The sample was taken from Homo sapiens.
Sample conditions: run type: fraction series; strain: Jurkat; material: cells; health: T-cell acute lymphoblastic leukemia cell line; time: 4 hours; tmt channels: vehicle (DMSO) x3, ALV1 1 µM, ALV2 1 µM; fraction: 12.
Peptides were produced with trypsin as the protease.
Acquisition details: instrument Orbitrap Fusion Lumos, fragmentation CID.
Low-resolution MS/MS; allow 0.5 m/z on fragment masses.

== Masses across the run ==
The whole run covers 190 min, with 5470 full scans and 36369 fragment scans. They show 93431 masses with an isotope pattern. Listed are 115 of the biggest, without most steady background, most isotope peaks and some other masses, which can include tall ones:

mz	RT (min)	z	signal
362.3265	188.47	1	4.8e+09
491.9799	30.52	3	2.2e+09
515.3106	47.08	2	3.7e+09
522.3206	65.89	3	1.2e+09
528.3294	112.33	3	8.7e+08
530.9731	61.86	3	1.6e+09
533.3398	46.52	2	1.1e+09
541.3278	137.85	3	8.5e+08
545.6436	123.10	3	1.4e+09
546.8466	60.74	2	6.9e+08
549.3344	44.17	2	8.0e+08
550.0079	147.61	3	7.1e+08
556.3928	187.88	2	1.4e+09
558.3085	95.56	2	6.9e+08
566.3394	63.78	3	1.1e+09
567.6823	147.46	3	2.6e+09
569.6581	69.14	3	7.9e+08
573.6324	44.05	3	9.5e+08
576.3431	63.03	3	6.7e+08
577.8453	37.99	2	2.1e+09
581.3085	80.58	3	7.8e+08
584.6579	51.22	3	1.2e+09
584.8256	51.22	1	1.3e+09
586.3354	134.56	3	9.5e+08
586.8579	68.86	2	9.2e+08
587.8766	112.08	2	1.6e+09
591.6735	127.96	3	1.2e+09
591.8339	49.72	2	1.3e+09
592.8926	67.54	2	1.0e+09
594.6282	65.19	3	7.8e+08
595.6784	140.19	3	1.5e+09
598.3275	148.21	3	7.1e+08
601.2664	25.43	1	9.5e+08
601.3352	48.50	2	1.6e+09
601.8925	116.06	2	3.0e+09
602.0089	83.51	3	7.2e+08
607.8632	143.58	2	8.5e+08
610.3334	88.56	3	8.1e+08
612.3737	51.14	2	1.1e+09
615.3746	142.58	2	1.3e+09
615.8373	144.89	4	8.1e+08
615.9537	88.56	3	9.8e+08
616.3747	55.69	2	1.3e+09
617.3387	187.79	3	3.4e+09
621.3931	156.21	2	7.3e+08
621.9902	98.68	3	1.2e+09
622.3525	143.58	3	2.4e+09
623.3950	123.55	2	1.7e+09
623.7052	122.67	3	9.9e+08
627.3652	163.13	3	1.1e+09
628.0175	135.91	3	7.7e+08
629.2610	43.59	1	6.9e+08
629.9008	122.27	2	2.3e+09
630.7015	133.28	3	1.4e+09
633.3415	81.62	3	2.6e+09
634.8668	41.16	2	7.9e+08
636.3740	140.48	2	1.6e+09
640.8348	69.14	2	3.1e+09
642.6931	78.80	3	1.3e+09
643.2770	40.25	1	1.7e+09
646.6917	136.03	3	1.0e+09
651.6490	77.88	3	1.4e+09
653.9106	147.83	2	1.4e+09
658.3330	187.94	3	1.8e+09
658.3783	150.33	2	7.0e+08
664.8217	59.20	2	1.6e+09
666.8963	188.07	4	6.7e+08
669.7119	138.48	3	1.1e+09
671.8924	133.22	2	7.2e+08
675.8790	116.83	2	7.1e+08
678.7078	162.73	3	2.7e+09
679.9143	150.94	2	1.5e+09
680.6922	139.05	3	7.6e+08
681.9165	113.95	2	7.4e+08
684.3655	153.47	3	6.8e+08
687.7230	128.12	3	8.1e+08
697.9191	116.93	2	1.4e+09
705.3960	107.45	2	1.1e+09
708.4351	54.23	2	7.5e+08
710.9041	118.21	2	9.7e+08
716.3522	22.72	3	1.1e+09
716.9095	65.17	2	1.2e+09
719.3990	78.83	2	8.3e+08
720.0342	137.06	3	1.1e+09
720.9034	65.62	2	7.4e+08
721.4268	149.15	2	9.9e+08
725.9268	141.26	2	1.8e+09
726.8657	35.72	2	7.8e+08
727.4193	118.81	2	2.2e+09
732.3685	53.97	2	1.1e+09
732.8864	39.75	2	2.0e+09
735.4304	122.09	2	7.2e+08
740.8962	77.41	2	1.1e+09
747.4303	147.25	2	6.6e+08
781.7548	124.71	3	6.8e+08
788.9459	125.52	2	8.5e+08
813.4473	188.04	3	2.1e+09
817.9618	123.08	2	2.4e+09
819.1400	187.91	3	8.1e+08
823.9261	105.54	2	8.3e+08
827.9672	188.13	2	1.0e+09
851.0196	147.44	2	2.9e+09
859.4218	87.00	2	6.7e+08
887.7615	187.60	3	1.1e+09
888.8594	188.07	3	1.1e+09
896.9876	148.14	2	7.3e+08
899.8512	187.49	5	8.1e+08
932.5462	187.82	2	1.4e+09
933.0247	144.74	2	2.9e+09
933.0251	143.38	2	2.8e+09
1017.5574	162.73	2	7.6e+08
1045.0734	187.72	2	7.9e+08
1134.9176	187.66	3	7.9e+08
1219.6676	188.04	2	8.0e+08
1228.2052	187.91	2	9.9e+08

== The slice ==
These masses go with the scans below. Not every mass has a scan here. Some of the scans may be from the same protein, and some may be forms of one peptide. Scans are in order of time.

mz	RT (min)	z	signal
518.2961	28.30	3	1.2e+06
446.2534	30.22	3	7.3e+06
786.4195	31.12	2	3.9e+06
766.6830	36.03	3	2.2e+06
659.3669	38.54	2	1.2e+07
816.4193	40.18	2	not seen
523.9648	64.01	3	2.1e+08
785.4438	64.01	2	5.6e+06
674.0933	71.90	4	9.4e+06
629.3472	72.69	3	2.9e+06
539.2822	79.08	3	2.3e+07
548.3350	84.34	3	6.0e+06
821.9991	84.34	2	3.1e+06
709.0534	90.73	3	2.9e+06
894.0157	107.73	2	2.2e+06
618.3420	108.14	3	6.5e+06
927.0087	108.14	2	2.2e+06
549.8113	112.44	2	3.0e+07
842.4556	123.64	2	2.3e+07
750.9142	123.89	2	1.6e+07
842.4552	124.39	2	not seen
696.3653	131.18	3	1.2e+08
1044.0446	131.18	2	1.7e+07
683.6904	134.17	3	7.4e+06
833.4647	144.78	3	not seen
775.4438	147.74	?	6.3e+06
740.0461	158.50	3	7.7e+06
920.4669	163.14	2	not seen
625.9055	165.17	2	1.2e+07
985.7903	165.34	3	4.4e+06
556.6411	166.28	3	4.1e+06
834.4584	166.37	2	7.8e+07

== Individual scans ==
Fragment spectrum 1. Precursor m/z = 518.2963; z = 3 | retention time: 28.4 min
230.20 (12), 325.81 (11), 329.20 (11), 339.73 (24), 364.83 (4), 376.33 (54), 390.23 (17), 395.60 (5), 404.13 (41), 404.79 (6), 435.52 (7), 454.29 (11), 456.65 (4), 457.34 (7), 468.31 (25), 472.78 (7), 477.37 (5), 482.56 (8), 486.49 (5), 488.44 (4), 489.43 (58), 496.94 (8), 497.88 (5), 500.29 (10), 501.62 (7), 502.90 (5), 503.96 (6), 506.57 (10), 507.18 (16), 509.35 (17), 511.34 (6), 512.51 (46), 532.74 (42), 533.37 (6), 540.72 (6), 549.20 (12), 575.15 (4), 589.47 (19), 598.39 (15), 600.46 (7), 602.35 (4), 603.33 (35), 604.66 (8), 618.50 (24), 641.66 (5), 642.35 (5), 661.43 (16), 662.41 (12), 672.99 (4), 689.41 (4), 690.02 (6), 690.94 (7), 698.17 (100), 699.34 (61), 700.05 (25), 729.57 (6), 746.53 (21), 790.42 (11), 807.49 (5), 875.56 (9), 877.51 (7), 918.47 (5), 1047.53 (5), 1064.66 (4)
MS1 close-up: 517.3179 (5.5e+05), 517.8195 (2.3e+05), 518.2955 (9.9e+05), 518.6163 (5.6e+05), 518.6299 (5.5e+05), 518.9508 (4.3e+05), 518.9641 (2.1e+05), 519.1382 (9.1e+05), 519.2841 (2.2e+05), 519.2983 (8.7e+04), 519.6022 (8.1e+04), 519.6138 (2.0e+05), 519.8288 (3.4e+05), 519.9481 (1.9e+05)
Best match: [TMT6plex]-RYEEQELK[TMT6plex] (99%)
Source protein: Zinc finger CCCH domain-containing protein 13 (ZC3H13, Q5T200)
Peak annotations:
339.73  b3++
364.83  y4-H2O++
376.33  y1
404.13  b4++
468.31  b5++
489.43  y2
502.90  y6++
512.51  precursor-H2O+++
532.74  b6++
589.47  b7++
600.46  y3-H2O
618.50  y3
661.43  b3-NH3
746.53  y4
790.42  b4-NH3
807.49  b4
875.56  y5
918.47  b5-NH3
1047.53  b6-NH3
1064.66  b6

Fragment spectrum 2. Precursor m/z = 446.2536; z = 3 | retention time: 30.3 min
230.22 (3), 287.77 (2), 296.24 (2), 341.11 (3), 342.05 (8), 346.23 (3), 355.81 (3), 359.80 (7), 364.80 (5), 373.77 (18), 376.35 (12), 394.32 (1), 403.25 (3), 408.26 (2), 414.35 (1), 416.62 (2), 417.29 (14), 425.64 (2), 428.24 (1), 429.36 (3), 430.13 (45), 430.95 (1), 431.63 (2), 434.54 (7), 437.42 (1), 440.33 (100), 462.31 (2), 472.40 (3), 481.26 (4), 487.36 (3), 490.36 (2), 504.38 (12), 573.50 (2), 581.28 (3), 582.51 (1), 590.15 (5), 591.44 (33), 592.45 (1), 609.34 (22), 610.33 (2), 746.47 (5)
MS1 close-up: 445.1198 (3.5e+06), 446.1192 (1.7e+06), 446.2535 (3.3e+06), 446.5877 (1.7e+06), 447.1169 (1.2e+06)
Best match: [TMT6plex]-MTFHSQK[TMT6plex] (99%)
Source protein: Kinesin-like protein KIF11 (KIF11, P52732)
Peak annotations:
355.81  y4-H2O++
373.77  b4++
376.35  y1
408.26  b5-H2O++
417.29  b5++
440.33  precursor-H2O+++
472.40  b6-H2O++
481.26  b6++
487.36  y2-NH3
504.38  y2
573.50  y3-H2O
591.44  y3
592.45  y3 isotope
609.34  b3
610.33  b3 isotope
746.47  b4

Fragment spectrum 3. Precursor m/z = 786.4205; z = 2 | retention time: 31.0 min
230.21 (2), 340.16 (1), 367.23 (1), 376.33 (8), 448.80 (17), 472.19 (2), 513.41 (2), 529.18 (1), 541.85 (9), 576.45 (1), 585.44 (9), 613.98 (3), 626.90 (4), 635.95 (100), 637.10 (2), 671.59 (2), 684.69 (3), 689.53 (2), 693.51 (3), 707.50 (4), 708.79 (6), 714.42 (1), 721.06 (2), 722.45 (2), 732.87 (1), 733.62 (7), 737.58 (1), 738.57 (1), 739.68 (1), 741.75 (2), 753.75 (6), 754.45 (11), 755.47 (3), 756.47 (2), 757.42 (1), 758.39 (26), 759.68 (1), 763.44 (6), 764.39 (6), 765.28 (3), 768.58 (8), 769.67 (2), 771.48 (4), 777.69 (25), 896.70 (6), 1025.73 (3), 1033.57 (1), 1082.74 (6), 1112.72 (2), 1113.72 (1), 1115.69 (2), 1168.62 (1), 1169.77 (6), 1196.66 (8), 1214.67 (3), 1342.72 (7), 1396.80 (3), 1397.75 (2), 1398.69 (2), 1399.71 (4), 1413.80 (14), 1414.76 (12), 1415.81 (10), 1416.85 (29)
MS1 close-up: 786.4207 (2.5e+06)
Best match: not identified

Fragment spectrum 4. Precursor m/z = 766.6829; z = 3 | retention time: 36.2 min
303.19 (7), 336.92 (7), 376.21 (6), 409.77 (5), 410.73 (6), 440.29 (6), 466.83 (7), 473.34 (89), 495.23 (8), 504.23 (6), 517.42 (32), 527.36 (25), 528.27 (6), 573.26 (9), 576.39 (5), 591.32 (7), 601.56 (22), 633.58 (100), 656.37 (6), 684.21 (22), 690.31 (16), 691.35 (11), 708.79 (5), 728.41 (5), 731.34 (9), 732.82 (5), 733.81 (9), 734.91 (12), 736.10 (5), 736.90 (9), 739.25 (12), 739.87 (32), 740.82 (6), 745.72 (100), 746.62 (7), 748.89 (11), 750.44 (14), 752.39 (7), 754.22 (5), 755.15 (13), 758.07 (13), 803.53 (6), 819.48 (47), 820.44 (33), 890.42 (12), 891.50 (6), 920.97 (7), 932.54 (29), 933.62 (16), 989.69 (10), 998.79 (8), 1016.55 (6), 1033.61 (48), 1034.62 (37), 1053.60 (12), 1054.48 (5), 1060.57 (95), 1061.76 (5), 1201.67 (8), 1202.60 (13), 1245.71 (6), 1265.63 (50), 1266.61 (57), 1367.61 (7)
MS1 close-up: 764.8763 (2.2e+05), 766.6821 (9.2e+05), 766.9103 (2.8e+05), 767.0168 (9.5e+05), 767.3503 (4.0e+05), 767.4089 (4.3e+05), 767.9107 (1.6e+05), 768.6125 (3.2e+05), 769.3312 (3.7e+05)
Best match: [TMT6plex]-NC[Carbamidomethyl]SVELTPDYSM[Oxidation]ESHQR (99%)
Source protein: Small G protein signaling modulator 3 (SGSM3, Q96HU1)
Peak annotations:
303.19  y2
440.29  y3
504.23  b2
517.42  b7++
527.36  y4
528.27  y4 isotope
573.26  b3-H2O
591.32  b3
633.58  y10++
656.37  y5
684.21  y11++
690.31  b4
731.34  y12-H2O++
803.53  y6
819.48  b5
890.42  y7
891.50  y7 isotope
920.97  b14-H2O++
932.54  b6
933.62  b6 isotope
989.69  b15-H2O++
998.79  b15++
1016.55  b7-NH3
1033.61  b7
1034.62  b7 isotope
1053.60  y8 or b16-H2O++
1245.71  b9
1265.63  y10

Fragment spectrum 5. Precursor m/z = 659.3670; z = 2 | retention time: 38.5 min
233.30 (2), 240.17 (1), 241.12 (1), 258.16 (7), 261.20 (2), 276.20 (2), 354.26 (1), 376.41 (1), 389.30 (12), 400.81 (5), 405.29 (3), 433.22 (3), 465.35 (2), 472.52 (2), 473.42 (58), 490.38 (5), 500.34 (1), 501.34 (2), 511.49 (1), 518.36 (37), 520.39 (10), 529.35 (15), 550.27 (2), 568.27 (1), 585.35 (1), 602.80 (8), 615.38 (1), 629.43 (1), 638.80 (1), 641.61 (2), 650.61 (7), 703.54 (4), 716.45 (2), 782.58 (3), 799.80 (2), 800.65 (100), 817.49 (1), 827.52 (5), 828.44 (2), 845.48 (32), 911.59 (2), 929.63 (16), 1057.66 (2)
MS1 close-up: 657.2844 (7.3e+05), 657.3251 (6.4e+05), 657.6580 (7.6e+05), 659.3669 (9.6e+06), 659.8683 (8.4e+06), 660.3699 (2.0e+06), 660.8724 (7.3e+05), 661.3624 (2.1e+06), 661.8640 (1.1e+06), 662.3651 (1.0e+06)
Best match: IFQEPTEPK[TMT6plex] (99%)
Source protein: Ribonucleoside-diphosphate reductase subunit M2 (RRM2, P31350)
Peak annotations:
233.30  a2
261.20  b2
376.41  y1
389.30  b3
400.81  y5++
465.35  y6++
473.42  y2
490.38  a4
500.34  b4-H2O
501.34  b4-NH3
518.36  b4
520.39  y7-H2O++
529.35  y7++
615.38  b5
650.61  precursor-H2O++
703.54  y4
716.45  b6
782.58  y5-H2O
800.65  y5
827.52  b7-H2O
845.48  b7
911.59  y6-H2O
929.63  y6

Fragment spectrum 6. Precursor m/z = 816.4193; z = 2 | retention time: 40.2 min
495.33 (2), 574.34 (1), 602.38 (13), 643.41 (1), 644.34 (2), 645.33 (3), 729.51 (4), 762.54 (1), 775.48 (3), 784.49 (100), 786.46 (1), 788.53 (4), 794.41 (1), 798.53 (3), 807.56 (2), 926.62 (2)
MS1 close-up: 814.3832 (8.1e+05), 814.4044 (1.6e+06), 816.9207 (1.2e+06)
Best match: [TMT6plex]-TTAATLM[Oxidation]NAYSSR (60%) or something else (40%)
Source protein: Kinesin-like protein KIF11 (KIF11, P52732), if the peptide is right
Peak annotations:
788.53  b6

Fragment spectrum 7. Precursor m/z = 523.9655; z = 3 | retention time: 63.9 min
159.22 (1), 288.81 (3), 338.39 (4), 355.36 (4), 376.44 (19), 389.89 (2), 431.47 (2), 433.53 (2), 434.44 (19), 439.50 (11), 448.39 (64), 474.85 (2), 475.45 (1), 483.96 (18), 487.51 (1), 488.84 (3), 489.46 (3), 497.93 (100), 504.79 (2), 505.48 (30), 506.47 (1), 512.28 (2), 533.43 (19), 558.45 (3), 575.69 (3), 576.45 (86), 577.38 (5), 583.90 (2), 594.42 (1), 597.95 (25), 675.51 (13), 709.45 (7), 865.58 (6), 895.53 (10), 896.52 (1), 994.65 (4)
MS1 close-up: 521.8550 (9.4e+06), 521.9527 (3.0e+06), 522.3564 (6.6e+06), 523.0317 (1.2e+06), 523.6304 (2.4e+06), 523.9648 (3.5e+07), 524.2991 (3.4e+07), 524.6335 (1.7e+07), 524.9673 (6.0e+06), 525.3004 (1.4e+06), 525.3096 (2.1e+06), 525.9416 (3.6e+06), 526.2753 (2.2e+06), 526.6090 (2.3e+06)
Best match: [TMT6plex]-HINDWVAEK[TMT6plex] (99%)
Source protein: Serpin B8 (SERPINB8, P50452)
Peak annotations:
159.22  immonium W
288.81  y3++
338.39  y4++
355.36  b4++
376.44  y1
431.47  y5++
439.50  b5-H2O++
448.39  b5++
497.93  b6++
505.48  y2
506.47  y2 isotope
533.43  b7++
558.45  y3-H2O
576.45  y3
594.42  b3
597.95  b8++
675.51  y4
709.45  b4
895.53  b5
896.52  b5 isotope
994.65  b6

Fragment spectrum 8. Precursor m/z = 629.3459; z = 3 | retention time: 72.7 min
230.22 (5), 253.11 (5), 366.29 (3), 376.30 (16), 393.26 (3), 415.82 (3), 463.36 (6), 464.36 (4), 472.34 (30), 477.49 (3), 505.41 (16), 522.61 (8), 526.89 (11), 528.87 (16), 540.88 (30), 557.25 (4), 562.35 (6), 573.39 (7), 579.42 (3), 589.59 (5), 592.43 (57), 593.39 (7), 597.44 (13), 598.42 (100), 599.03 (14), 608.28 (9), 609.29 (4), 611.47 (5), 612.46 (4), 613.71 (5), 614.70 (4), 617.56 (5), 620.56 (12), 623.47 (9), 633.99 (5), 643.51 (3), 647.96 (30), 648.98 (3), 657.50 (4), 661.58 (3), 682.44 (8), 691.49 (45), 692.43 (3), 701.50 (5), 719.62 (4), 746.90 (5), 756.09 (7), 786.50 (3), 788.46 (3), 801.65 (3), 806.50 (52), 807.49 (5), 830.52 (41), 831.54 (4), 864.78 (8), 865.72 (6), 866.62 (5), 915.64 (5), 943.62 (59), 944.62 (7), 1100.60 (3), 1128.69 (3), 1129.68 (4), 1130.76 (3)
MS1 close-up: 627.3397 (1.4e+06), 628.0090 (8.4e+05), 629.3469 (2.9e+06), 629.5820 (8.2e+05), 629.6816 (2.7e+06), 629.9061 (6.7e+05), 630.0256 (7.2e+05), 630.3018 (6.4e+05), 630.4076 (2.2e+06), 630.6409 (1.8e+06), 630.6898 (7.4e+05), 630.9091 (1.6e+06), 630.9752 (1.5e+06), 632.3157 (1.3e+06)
Best match: [TMT6plex]-LTEQELHDVSEK[TMT6plex] (99%)
Source protein: Centrosomal protein of 95 kDa (CEP95, Q96GE4)
Peak annotations:
376.30  y1
472.34  y6++ or b6++
505.41  y2
528.87  y7++
540.88  b7++
573.39  b3
592.43  y3
598.42  b8++
623.47  precursor-H2O+++
647.96  b9++
657.50  y9++
691.49  y4
692.43  y4 isotope
701.50  b4
756.09  b11++
788.46  y5-H2O
806.50  y5
807.49  y5 isotope
830.52  b5
831.54  b5 isotope
943.62  y6 or b6

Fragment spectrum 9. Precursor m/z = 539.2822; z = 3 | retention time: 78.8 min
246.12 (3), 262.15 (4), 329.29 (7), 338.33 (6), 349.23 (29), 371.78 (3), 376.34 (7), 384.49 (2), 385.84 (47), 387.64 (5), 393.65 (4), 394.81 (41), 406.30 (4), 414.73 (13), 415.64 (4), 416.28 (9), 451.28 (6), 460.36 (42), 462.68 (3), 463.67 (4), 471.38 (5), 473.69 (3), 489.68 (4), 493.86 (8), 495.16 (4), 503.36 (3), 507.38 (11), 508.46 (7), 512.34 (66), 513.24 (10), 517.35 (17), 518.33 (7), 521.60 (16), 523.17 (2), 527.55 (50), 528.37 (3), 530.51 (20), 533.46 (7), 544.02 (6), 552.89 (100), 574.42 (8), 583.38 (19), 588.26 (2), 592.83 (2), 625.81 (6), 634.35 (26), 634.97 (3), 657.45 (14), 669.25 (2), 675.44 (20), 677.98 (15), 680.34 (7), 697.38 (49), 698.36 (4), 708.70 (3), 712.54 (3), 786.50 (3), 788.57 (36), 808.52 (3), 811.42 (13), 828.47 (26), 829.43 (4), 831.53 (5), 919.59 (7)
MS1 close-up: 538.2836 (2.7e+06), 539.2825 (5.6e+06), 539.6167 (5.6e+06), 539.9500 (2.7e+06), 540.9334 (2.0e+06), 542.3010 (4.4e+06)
Best match: [TMT6plex]-TTAATLMNAYSSR (99%)
Source protein: Kinesin-like protein KIF11 (KIF11, P52732)
Peak annotations:
262.15  y2
349.23  y3
385.84  b6-H2O++
394.81  b6++
414.73  y7++
460.36  b7++
471.38  y8++
503.36  b3
512.34  y4
513.24  y4 isotope
517.35  b8++
552.89  b9++
574.42  b4
583.38  y5
592.83  y11++
634.35  b10++ or y12-H2O++
657.45  b5-H2O
675.44  b5
677.98  b11++
697.38  y6
698.36  y6 isotope
788.57  b6
811.42  y7-NH3
828.47  y7
829.43  y7 isotope
919.59  b7

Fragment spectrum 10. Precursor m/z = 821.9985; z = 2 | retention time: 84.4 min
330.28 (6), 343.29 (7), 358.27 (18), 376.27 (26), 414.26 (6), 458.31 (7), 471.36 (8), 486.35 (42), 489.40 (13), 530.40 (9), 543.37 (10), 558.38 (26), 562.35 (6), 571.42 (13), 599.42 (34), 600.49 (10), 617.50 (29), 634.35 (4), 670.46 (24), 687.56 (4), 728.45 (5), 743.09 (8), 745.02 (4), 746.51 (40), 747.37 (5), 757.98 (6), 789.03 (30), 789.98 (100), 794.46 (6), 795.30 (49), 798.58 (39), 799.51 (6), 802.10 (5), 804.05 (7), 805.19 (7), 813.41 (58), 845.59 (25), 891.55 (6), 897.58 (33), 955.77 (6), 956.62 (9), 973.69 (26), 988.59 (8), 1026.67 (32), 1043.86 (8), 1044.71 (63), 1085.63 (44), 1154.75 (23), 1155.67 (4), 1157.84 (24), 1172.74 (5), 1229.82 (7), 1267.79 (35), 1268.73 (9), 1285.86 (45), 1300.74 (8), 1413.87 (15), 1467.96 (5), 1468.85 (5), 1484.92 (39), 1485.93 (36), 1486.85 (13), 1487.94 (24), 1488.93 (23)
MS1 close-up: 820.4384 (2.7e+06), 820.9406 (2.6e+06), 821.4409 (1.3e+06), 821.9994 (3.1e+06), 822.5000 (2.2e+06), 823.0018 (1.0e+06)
Best match: [TMT6plex]-QQIAQVEQLK[TMT6plex] (99%)
Source protein: Centrosomal protein of 95 kDa (CEP95, Q96GE4)
Peak annotations:
330.28  a1
358.27  b1
376.27  y1
458.31  a2
471.36  y2-H2O
486.35  b2
489.40  y2
571.42  a3
599.42  b3
617.50  y3
670.46  b4
728.45  y4-H2O
746.51  y4
747.37  y4 isotope
798.58  b5
799.51  b5 isotope
813.41  precursor-H2O++
845.59  y5
897.58  b6
955.77  y6-H2O
956.62  y6-NH3
973.69  y6
1026.67  b7
1044.71  y7
1154.75  b8
1155.67  b8 isotope
1157.84  y8
1267.79  b9
1268.73  b9 isotope
1285.86  y9

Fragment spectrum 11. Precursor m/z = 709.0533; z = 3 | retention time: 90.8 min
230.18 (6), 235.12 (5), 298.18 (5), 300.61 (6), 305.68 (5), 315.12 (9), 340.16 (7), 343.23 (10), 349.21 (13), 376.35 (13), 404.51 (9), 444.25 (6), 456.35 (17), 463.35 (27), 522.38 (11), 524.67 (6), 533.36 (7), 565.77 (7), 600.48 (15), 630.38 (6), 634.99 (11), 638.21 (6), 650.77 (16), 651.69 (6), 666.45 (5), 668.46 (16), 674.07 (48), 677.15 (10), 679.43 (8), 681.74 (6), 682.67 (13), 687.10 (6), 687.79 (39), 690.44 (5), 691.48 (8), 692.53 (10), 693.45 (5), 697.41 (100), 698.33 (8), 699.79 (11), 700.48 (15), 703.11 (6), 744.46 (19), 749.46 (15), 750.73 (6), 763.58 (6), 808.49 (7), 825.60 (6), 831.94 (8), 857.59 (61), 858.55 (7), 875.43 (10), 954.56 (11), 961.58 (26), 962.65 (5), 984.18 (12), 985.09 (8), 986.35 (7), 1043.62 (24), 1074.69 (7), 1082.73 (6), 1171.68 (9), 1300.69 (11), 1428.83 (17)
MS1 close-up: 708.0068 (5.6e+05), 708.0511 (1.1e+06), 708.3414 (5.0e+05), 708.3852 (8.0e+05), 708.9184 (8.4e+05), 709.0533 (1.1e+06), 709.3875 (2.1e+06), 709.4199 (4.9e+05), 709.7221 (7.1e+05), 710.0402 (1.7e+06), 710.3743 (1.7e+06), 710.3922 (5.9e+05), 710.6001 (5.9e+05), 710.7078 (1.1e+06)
Best match: [TMT6plex]-SLAENIWQEQPHSK[TMT6plex] (99%)
Source protein: Mitotic checkpoint serine/threonine-protein kinase BUB1 beta (BUB1B, O60566)
Peak annotations:
349.21  y4++
376.35  y1
463.35  y2
522.38  b7++
600.48  y3
630.38  b4
634.99  y8++
650.77  b9++
679.43  y4-H2O
691.48  y9++
697.41  y4
698.33  y4 isotope
703.11  precursor-H2O+++
744.46  b5
763.58  b11++
808.49  y5-NH3
825.60  y5
831.94  b12++
857.59  b6
858.55  b6 isotope
875.43  b13++
954.56  y6
1043.62  b7
1082.73  y7
1171.68  b8
1300.69  b9
1428.83  b10

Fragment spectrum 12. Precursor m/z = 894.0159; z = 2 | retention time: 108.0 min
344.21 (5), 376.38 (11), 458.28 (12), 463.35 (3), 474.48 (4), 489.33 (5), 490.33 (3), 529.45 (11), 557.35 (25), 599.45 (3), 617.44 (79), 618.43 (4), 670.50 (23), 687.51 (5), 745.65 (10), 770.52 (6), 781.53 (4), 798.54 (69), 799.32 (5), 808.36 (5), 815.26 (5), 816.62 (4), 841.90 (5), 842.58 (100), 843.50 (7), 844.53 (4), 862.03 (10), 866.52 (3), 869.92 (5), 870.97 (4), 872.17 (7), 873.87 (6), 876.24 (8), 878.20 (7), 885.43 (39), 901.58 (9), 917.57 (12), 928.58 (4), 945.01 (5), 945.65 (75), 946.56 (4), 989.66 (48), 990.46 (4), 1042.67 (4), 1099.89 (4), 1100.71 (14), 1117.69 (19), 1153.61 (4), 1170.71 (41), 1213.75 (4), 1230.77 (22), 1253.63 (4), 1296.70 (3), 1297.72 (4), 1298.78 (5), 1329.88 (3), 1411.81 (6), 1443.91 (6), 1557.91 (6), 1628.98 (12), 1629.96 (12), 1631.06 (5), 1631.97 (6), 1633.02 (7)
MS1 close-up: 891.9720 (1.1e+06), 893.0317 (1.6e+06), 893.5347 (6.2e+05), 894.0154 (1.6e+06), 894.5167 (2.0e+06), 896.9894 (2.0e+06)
Best match: [TMT6plex]-NNVLQFPQPGSK[TMT6plex] (99%)
Source protein: Transcription initiation factor TFIID subunit 3 (TAF3, Q5VWG9)
Peak annotations:
344.21  b1
376.38  y1
458.28  b2
463.35  y2
529.45  a3
557.35  b3
599.45  y4-H2O
617.44  y4
618.43  y4 isotope
670.50  b4
745.65  y5
770.52  a5
781.53  b5-NH3
798.54  b5
842.58  y6
843.50  y6 isotope
885.43  precursor-H2O++
917.57  a6
928.58  b6-NH3
945.65  b6
946.56  b6 isotope
989.66  y7
1042.67  b7
1100.71  y8-NH3
1117.69  y8
1153.61  b8-NH3
1170.71  b8
1213.75  y9-NH3
1230.77  y9
1329.88  y10
1411.81  b11
1443.91  y11

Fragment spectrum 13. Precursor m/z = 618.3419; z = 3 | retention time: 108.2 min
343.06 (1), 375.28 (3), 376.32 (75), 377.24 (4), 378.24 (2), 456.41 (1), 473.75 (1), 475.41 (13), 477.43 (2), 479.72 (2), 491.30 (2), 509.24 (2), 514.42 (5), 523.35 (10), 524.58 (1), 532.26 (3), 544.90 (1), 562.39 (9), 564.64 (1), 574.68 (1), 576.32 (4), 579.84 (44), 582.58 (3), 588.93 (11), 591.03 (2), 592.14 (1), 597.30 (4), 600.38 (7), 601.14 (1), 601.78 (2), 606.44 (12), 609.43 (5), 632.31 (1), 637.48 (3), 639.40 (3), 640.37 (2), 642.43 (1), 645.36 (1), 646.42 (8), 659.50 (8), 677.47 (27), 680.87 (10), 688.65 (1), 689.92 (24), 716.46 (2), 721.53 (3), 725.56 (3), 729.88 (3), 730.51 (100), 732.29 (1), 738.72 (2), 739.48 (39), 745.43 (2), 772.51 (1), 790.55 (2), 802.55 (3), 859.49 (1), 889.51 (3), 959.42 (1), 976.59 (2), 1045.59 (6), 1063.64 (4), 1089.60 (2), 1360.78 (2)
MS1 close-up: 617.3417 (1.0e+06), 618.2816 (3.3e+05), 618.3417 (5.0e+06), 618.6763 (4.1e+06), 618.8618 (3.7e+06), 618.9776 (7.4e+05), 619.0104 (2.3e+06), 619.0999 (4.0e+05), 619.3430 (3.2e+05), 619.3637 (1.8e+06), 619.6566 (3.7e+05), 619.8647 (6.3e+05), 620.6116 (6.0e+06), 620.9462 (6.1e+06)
Best match: [TMT6plex]-LLGEC[Carbamidomethyl]SSSIDSVK[TMT6plex] (99%)
Source protein: Nesprin-1 (SYNE1, Q8NF91)
Peak annotations:
376.32  y1
377.24  y1 isotope
475.41  y2
479.72  b7-H2O++
523.35  b8-H2O++
532.26  b8++
562.39  y3
579.84  b9-H2O++
588.93  b9++
606.44  y9++
637.48  b10-H2O++
646.42  b10++
659.50  y4-H2O
677.47  y4
680.87  b11-H2O++
689.92  b11++
730.51  b12-H2O++
739.48  b12++
790.55  y5
802.55  b5
889.51  b6
976.59  b7
1045.59  b8-H2O
1063.64  b8

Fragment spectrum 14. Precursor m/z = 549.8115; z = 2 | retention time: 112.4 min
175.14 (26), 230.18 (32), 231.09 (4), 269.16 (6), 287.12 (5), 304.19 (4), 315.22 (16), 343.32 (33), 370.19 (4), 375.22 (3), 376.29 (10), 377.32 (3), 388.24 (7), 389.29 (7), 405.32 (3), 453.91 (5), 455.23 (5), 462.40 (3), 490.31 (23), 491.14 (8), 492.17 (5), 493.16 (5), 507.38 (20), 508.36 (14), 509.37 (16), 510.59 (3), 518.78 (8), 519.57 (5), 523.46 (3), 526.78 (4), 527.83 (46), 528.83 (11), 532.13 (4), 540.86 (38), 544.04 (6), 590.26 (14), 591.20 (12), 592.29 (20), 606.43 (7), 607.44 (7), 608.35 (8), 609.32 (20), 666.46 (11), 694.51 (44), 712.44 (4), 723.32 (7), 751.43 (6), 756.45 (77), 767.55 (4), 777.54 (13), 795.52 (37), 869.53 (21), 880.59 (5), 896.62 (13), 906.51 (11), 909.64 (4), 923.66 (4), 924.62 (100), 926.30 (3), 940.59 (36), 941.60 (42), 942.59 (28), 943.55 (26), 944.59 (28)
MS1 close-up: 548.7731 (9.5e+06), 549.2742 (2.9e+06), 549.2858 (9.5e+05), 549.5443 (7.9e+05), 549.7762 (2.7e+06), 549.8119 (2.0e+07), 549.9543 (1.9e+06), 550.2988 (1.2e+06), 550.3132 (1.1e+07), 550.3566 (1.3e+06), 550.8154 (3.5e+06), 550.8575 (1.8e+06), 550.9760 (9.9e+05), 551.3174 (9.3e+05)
Best match: [TMT6plex]-LFGFTER (75%) or something else (25%)
Source protein: Putative ATP-dependent DNA helicase DDX12 (DDX12P, Q92771) (or a close relative), if the peptide is right
Peak annotations:
175.14  y1
287.12  y2-NH3
304.19  y2
315.22  a1
343.32  b1
388.24  y3-NH3
405.32  y3
462.40  a2
490.31  b2
491.14  b2 isotope
540.86  precursor-H2O++
592.29  y5-NH3
609.32  y5
666.46  a4
694.51  b4
756.45  y6
767.55  a5
777.54  b5-H2O
795.52  b5
906.51  b6-H2O
924.62  b6

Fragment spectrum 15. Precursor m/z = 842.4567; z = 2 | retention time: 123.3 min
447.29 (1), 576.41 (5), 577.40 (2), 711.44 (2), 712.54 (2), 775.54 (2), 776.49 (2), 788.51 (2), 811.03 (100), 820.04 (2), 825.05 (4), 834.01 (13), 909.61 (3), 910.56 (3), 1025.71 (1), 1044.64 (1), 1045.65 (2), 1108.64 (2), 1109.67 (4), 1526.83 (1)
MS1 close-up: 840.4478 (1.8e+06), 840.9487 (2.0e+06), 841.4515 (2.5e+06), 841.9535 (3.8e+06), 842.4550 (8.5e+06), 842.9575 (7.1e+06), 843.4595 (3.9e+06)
Best match: [TMT6plex]-LGM[Oxidation]IDAFDEAK[TMT6plex] (90%)
Source protein: Serpin B8 (SERPINB8, P50452)
Peak annotations:
447.29  y2
576.41  y3
577.40  y3 isotope
775.54  b5
909.61  y6
1108.64  b8

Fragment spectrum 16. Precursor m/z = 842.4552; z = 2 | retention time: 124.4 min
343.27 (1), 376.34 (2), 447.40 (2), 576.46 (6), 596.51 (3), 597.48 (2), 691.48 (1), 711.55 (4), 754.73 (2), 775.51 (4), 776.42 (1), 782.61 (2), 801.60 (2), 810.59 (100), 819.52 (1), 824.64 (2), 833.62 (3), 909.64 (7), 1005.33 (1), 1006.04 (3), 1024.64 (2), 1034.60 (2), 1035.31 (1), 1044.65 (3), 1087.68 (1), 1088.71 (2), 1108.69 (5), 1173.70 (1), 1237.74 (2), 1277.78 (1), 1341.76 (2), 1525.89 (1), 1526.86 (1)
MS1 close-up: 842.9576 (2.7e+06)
Same precursor as scan 15. Shared peaks include scan 15's b5, b8, y2, y3 and y6.
Best match: [TMT6plex]-LGM[Oxidation]IDAFDEAK[TMT6plex] (99%)
Source protein: Serpin B8 (SERPINB8, P50452)
Peak annotations:
376.34  y1
447.40  y2
576.46  y3
691.48  y4
775.51  b5
776.42  b5 isotope
833.62  precursor-H2O++
909.64  y6
1108.69  b8
1237.74  b9

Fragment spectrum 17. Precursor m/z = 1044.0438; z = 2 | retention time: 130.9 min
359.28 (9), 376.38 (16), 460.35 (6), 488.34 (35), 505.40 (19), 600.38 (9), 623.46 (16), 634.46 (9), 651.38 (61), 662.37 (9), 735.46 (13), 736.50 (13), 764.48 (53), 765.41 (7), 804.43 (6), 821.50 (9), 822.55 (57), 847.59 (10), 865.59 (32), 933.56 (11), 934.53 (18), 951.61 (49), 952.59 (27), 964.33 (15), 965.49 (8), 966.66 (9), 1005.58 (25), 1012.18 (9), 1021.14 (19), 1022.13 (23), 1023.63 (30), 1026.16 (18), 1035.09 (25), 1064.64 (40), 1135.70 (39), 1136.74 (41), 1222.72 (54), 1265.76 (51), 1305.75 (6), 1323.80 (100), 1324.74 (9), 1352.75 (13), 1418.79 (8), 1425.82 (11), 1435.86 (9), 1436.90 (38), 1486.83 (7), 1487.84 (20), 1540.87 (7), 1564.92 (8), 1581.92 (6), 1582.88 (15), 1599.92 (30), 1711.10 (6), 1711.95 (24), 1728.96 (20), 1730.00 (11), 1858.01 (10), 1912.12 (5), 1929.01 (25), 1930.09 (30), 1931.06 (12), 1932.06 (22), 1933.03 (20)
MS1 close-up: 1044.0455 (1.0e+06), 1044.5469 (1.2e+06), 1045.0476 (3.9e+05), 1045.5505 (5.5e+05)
Best match: [TMT6plex]-EEYITSALESTEEK[TMT6plex] (99%)
Source protein: Kinesin-like protein KIF11 (KIF11, P52732)
Peak annotations:
359.28  b1
376.38  y1
460.35  a2
488.34  b2
505.40  y2
623.46  a3
634.46  y3
651.38  b3
662.37  y10++
735.46  y4
764.48  b4
765.41  b4 isotope
804.43  y5-H2O
822.55  y5
847.59  b5-H2O
865.59  b5
933.56  y6-H2O
934.53  b6-H2O or y6-NH3
951.61  y6
952.59  b6
1005.58  b7-H2O
1023.63  b7
1035.09  precursor-H2O++
1064.64  y7
1135.70  y8
1136.74  b8
1222.72  y9
1265.76  b9
1305.75  y10-H2O
1323.80  y10
1324.74  y10 isotope
1352.75  b10
1418.79  y11-H2O
1425.82  a11
1435.86  b11-H2O
1436.90  y11
1564.92  b12-H2O
1581.92  y12-H2O
1582.88  b12
1599.92  y12
1711.10  y13-H2O
1711.95  b13
1728.96  y13
1730.00  y13 isotope

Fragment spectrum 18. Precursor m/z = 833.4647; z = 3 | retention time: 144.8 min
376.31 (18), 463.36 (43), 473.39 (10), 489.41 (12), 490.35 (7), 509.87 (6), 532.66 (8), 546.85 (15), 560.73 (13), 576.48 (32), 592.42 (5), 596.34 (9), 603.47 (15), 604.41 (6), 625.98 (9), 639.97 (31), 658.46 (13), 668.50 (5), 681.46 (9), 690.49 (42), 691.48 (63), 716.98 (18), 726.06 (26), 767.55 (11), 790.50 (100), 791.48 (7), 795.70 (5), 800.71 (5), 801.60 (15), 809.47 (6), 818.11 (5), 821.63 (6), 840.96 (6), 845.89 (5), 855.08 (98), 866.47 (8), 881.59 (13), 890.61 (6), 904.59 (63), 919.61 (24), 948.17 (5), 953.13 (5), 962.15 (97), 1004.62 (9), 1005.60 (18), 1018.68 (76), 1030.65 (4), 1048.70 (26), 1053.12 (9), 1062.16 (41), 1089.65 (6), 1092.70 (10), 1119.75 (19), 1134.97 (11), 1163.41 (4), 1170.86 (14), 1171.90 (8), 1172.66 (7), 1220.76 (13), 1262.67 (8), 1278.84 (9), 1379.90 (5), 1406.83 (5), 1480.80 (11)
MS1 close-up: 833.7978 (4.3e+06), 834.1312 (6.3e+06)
Best match: [TMT6plex]-K[TMT6plex]AEASFWTAEEVDLSK[TMT6plex] (99%)
Source protein: Ribonucleoside-diphosphate reductase subunit M2 (RRM2, P31350)
Peak annotations:
376.31  y1
463.36  y2
473.39  b5++
546.85  b6++
560.73  y8++
576.48  y3
639.97  b7++
658.46  b2
681.46  b8-H2O++
690.49  b8++
691.48  y4
716.98  b9-H2O++
726.06  b9++
790.50  y5 or b10++
855.08  b11++
904.59  b12++
919.61  y6
953.13  b13-H2O++
962.15  b13++
1018.68  b14++
1030.65  y7-H2O
1048.70  y7
1053.12  b15-H2O++
1062.16  b15++
1092.70  b6
1119.75  y8
1220.76  y9
1278.84  b7
1379.90  b8
1406.83  y10

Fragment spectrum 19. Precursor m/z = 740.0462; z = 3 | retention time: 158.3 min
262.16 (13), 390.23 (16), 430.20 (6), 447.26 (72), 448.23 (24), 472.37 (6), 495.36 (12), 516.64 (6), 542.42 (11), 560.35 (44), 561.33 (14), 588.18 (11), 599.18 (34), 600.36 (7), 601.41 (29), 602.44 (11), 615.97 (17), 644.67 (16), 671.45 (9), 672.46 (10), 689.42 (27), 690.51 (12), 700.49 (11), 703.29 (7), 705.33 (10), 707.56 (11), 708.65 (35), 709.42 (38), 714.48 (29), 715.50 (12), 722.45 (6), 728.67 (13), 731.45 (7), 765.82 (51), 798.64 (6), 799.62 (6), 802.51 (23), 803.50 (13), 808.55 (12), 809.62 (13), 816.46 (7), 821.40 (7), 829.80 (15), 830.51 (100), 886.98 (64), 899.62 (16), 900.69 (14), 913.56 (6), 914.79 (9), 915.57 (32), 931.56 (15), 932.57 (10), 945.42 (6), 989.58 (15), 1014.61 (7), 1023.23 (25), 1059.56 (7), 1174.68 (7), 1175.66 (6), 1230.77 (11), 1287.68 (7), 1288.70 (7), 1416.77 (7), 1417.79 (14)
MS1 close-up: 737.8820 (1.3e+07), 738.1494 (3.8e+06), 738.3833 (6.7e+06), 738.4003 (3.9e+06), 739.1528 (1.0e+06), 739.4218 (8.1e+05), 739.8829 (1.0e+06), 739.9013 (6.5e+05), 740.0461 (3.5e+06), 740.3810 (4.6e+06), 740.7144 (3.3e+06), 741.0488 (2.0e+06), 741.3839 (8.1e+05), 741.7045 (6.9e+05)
Best match: [TMT6plex]-ELEIGQDC[Carbamidomethyl]LELELGQSR (99%)
Source protein: Tight junction-associated protein 1 (TJAP1, Q5JTD0)
Peak annotations:
262.16  y2
390.23  y3
430.20  y4-NH3
447.26  y4
448.23  y4 isotope
472.37  b2
542.42  y5-H2O
560.35  y5
561.33  y5 isotope
588.18  b8++
601.41  b3
602.44  b3 isotope
644.67  b9++
671.45  y6-H2O
672.46  y6-NH3
689.42  y6
690.51  y6 isotope
708.65  b10++
714.48  b4
715.50  b4 isotope
765.82  b11++
802.51  y7
803.50  y7 isotope
809.62  y14++
829.80  b12++
899.62  b6
913.56  y8-H2O
931.56  y8
932.57  y8 isotope
1014.61  b7
1174.68  b8
1175.66  b8 isotope
1287.68  b9
1416.77  b10

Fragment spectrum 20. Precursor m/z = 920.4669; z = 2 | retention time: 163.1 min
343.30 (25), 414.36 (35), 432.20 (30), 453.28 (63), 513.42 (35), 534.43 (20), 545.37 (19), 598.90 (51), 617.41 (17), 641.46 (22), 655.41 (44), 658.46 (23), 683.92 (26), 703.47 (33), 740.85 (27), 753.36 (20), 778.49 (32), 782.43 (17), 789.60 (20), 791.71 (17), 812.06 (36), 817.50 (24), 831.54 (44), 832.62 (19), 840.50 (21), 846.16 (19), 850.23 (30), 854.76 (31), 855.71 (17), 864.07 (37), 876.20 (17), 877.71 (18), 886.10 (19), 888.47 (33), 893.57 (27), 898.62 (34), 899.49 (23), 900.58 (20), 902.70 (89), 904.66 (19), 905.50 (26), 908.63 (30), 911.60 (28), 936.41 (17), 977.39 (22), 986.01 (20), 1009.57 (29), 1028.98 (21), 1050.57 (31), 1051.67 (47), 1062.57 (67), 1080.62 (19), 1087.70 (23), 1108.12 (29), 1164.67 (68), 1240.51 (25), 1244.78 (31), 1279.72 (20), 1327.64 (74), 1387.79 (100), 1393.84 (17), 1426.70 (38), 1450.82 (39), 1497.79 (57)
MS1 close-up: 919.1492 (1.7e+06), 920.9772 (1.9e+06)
Best match: [TMT6plex]-LAVSC[Carbamidomethyl]ASGSPLDFMR (99%)
Source protein: Tigger transposable element-derived protein 5 (TIGD5, Q53EQ6)
Peak annotations:
343.30  b1
414.36  b2
453.28  y3
513.42  b3
778.49  y6
831.54  b6
832.62  b6 isotope
905.50  y8-NH3
911.60  precursor-H2O++
1009.57  y9
1062.57  b9
1080.62  y10
1240.51  y11
1327.64  y12
1387.79  b12
1426.70  y13
1497.79  y14

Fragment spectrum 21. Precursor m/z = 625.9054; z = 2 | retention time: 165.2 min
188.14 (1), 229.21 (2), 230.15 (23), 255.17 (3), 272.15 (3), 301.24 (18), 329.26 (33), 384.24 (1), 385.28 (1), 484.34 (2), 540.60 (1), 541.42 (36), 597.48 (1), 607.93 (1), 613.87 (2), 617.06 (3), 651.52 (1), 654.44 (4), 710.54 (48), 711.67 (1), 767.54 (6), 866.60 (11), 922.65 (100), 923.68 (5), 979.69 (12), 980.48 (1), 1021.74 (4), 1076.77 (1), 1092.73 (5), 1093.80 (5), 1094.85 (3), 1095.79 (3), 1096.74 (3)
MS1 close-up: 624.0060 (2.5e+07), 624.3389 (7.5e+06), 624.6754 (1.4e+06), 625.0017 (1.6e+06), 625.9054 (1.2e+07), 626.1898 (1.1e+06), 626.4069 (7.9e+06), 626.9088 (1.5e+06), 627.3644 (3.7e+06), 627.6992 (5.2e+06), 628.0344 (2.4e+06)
Best match: [TMT6plex]-VPDLIVIPR (99%)
Source protein: Centrosomal protein of 95 kDa (CEP95, Q96GE4)
Peak annotations:
255.17  y2-NH3
272.15  y2
301.24  a1
329.26  b1
385.28  y3
541.42  b3
617.06  precursor-H2O++
654.44  b4
710.54  y6
711.67  y6 isotope
767.54  b5
866.60  b6
922.65  y8
923.68  y8 isotope
979.69  b7
1076.77  b8

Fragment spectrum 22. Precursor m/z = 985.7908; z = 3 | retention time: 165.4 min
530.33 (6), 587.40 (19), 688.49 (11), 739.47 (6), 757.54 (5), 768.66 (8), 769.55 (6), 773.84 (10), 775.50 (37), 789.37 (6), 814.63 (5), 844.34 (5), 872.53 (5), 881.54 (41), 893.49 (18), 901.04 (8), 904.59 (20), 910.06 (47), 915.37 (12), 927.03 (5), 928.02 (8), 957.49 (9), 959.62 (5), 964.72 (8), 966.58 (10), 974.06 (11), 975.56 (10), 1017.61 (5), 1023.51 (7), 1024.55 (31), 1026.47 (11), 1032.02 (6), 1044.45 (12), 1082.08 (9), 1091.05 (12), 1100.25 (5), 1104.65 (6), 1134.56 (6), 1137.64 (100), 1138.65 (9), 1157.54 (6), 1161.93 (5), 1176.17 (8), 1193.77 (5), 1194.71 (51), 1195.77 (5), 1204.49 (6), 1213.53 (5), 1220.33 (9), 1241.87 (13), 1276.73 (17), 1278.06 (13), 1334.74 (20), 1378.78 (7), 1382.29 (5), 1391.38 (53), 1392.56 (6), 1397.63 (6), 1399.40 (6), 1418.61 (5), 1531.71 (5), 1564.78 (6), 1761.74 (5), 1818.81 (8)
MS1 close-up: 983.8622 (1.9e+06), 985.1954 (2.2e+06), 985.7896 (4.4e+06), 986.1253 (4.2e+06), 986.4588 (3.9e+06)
Best match: [TMT6plex]-C[Carbamidomethyl]SLSSEMLGPSWDGDEAESTGEIIR (99%)
Source protein: Centrosomal protein of 95 kDa (CEP95, Q96GE4)
Peak annotations:
530.33  y4
587.40  y5
688.49  y6
757.54  y7-H2O
775.50  y7
789.37  y14++
872.53  y16-H2O++
881.54  y16++
893.49  b6
901.04  y17-H2O++
904.59  y8
910.06  y17++
957.49  y18-H2O++ or y9-H2O
966.58  y18++
975.56  y9
1017.61  b17-H2O++
1024.55  b7
1026.47  b17++
1032.02  y19++
1082.08  b18-H2O++
1091.05  b18++
1104.65  y10
1134.56  b19++
1137.64  b8
1138.65  b8 isotope
1176.17  b20-H2O++
1194.71  b9
1195.77  b9 isotope
1213.53  b21++
1276.73  y12
1278.06  b22++
1334.74  b23++
1378.78  b11
1382.29  b24-H2O++
1391.38  b24++
1564.78  b12
1761.74  y16
1818.81  y17

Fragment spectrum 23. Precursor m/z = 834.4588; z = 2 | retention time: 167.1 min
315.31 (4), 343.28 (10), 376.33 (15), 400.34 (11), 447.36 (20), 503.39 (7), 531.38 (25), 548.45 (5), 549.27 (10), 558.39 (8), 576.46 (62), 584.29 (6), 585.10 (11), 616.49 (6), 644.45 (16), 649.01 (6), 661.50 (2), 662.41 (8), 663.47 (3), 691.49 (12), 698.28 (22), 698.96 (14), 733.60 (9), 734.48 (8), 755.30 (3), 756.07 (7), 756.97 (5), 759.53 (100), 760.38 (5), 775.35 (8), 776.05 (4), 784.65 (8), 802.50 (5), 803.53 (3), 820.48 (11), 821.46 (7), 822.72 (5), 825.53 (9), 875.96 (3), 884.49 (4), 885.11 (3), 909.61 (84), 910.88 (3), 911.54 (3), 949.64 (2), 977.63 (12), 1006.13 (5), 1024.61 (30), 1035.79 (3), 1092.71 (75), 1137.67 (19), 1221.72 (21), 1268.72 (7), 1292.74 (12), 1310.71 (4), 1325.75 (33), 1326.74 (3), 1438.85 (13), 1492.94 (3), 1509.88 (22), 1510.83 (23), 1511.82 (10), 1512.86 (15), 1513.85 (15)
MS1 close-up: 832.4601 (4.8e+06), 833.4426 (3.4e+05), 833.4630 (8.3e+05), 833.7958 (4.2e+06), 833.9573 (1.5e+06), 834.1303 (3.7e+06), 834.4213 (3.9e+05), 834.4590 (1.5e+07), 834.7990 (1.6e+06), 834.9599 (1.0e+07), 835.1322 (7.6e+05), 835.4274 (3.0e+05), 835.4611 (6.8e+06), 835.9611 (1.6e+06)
Against scan 16, this peptide measures about 15.99 Da lighter. Recurring here: scan 16's y1, y2, y3, y4 and y6. Shifted by that mass: scan 16's b5 to 759.53, b8 to 1092.71, b9 to 1221.72.
Best match: [TMT6plex]-LGMIDAFDEAK[TMT6plex] (99%)
Source protein: Serpin B8 (SERPINB8, P50452)
Peak annotations:
315.31  a1
343.28  b1
376.33  y1
400.34  b2
447.36  y2
503.39  a3
531.38  b3
558.39  y3-H2O
576.46  y3
616.49  a4
644.45  b4
691.49  y4
759.53  b5
760.38  b5 isotope
802.50  a6
820.48  y5-H2O
825.53  precursor-H2O++
909.61  y6
949.64  a7
977.63  b7
1024.61  y7
1092.71  b8
1137.67  y8
1221.72  b9
1268.72  y9
1292.74  b10
1325.75  y10
1326.74  y10 isotope

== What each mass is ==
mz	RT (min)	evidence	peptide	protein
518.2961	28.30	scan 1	[TMT6plex]-RYEEQELK[TMT6plex]	ZC3H13
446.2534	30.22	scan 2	[TMT6plex]-MTFHSQK[TMT6plex]	KIF11
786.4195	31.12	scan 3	unknown	-
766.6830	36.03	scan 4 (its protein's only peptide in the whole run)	[TMT6plex]-NC[Carbamidomethyl]SVELTPDYSM[Oxidation]ESHQR	SGSM3 (rests on one peptide)
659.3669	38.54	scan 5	IFQEPTEPK[TMT6plex]	RRM2
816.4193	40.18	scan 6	[TMT6plex]-TTAATLM[Oxidation]NAYSSR (uncertain)	KIF11, if the peptide is right
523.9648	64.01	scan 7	[TMT6plex]-HINDWVAEK[TMT6plex]	SERPINB8
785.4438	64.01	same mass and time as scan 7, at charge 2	[TMT6plex]-HINDWVAEK[TMT6plex]	SERPINB8
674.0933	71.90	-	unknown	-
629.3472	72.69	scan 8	[TMT6plex]-LTEQELHDVSEK[TMT6plex]	CEP95
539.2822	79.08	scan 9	[TMT6plex]-TTAATLMNAYSSR	KIF11
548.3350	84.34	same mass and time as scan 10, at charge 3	[TMT6plex]-QQIAQVEQLK[TMT6plex]	CEP95
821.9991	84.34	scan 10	[TMT6plex]-QQIAQVEQLK[TMT6plex]	CEP95
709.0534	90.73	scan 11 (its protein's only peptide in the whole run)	[TMT6plex]-SLAENIWQEQPHSK[TMT6plex]	BUB1B (rests on one peptide)
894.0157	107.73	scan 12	[TMT6plex]-NNVLQFPQPGSK[TMT6plex]	TAF3
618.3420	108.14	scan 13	[TMT6plex]-LLGEC[Carbamidomethyl]SSSIDSVK[TMT6plex]	SYNE1
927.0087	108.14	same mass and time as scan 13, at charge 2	[TMT6plex]-LLGEC[Carbamidomethyl]SSSIDSVK[TMT6plex]	SYNE1
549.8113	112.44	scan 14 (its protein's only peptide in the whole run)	[TMT6plex]-LFGFTER (uncertain)	DDX12P (or a close relative), if the peptide is right (rests on one peptide)
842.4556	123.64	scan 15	[TMT6plex]-LGM[Oxidation]IDAFDEAK[TMT6plex]	SERPINB8
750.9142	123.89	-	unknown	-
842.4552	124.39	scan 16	[TMT6plex]-LGM[Oxidation]IDAFDEAK[TMT6plex]	SERPINB8
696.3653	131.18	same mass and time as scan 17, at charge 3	[TMT6plex]-EEYITSALESTEEK[TMT6plex]	KIF11
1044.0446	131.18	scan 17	[TMT6plex]-EEYITSALESTEEK[TMT6plex]	KIF11
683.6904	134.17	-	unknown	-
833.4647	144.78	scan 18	[TMT6plex]-K[TMT6plex]AEASFWTAEEVDLSK[TMT6plex]	RRM2
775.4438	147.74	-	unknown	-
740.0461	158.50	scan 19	[TMT6plex]-ELEIGQDC[Carbamidomethyl]LELELGQSR	TJAP1
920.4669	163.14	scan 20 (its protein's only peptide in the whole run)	[TMT6plex]-LAVSC[Carbamidomethyl]ASGSPLDFMR	TIGD5 (rests on one peptide)
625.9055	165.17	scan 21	[TMT6plex]-VPDLIVIPR	CEP95
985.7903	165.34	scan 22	[TMT6plex]-C[Carbamidomethyl]SLSSEMLGPSWDGDEAESTGEIIR	CEP95
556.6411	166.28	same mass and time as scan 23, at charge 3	[TMT6plex]-LGMIDAFDEAK[TMT6plex]	SERPINB8
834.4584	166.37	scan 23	[TMT6plex]-LGMIDAFDEAK[TMT6plex]	SERPINB8

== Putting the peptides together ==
- Scans 2, 9 and 17: 3 peptides of Kinesin-like protein KIF11 (KIF11, P52732). These scans cover residues 222-234, 478-491 and 765-771 of its 1056 residues. Scan 6 may belong here too.
- Scans 5 and 18: 2 peptides of Ribonucleoside-diphosphate reductase subunit M2 (RRM2, P31350). These scans cover residues 51-59 and 96-111 of its 389 residues.
- Scans 7, 15, 16 and 23: 2 peptides of Serpin B8 (SERPINB8, P50452). These scans cover residues 131-139 and 286-296 of its 374 residues.
- Scans 8, 10, 21 and 22: 4 peptides of Centrosomal protein of 95 kDa (CEP95, Q96GE4). These scans cover residues 48-56, 159-183, 363-374 and 589-598 of its 821 residues.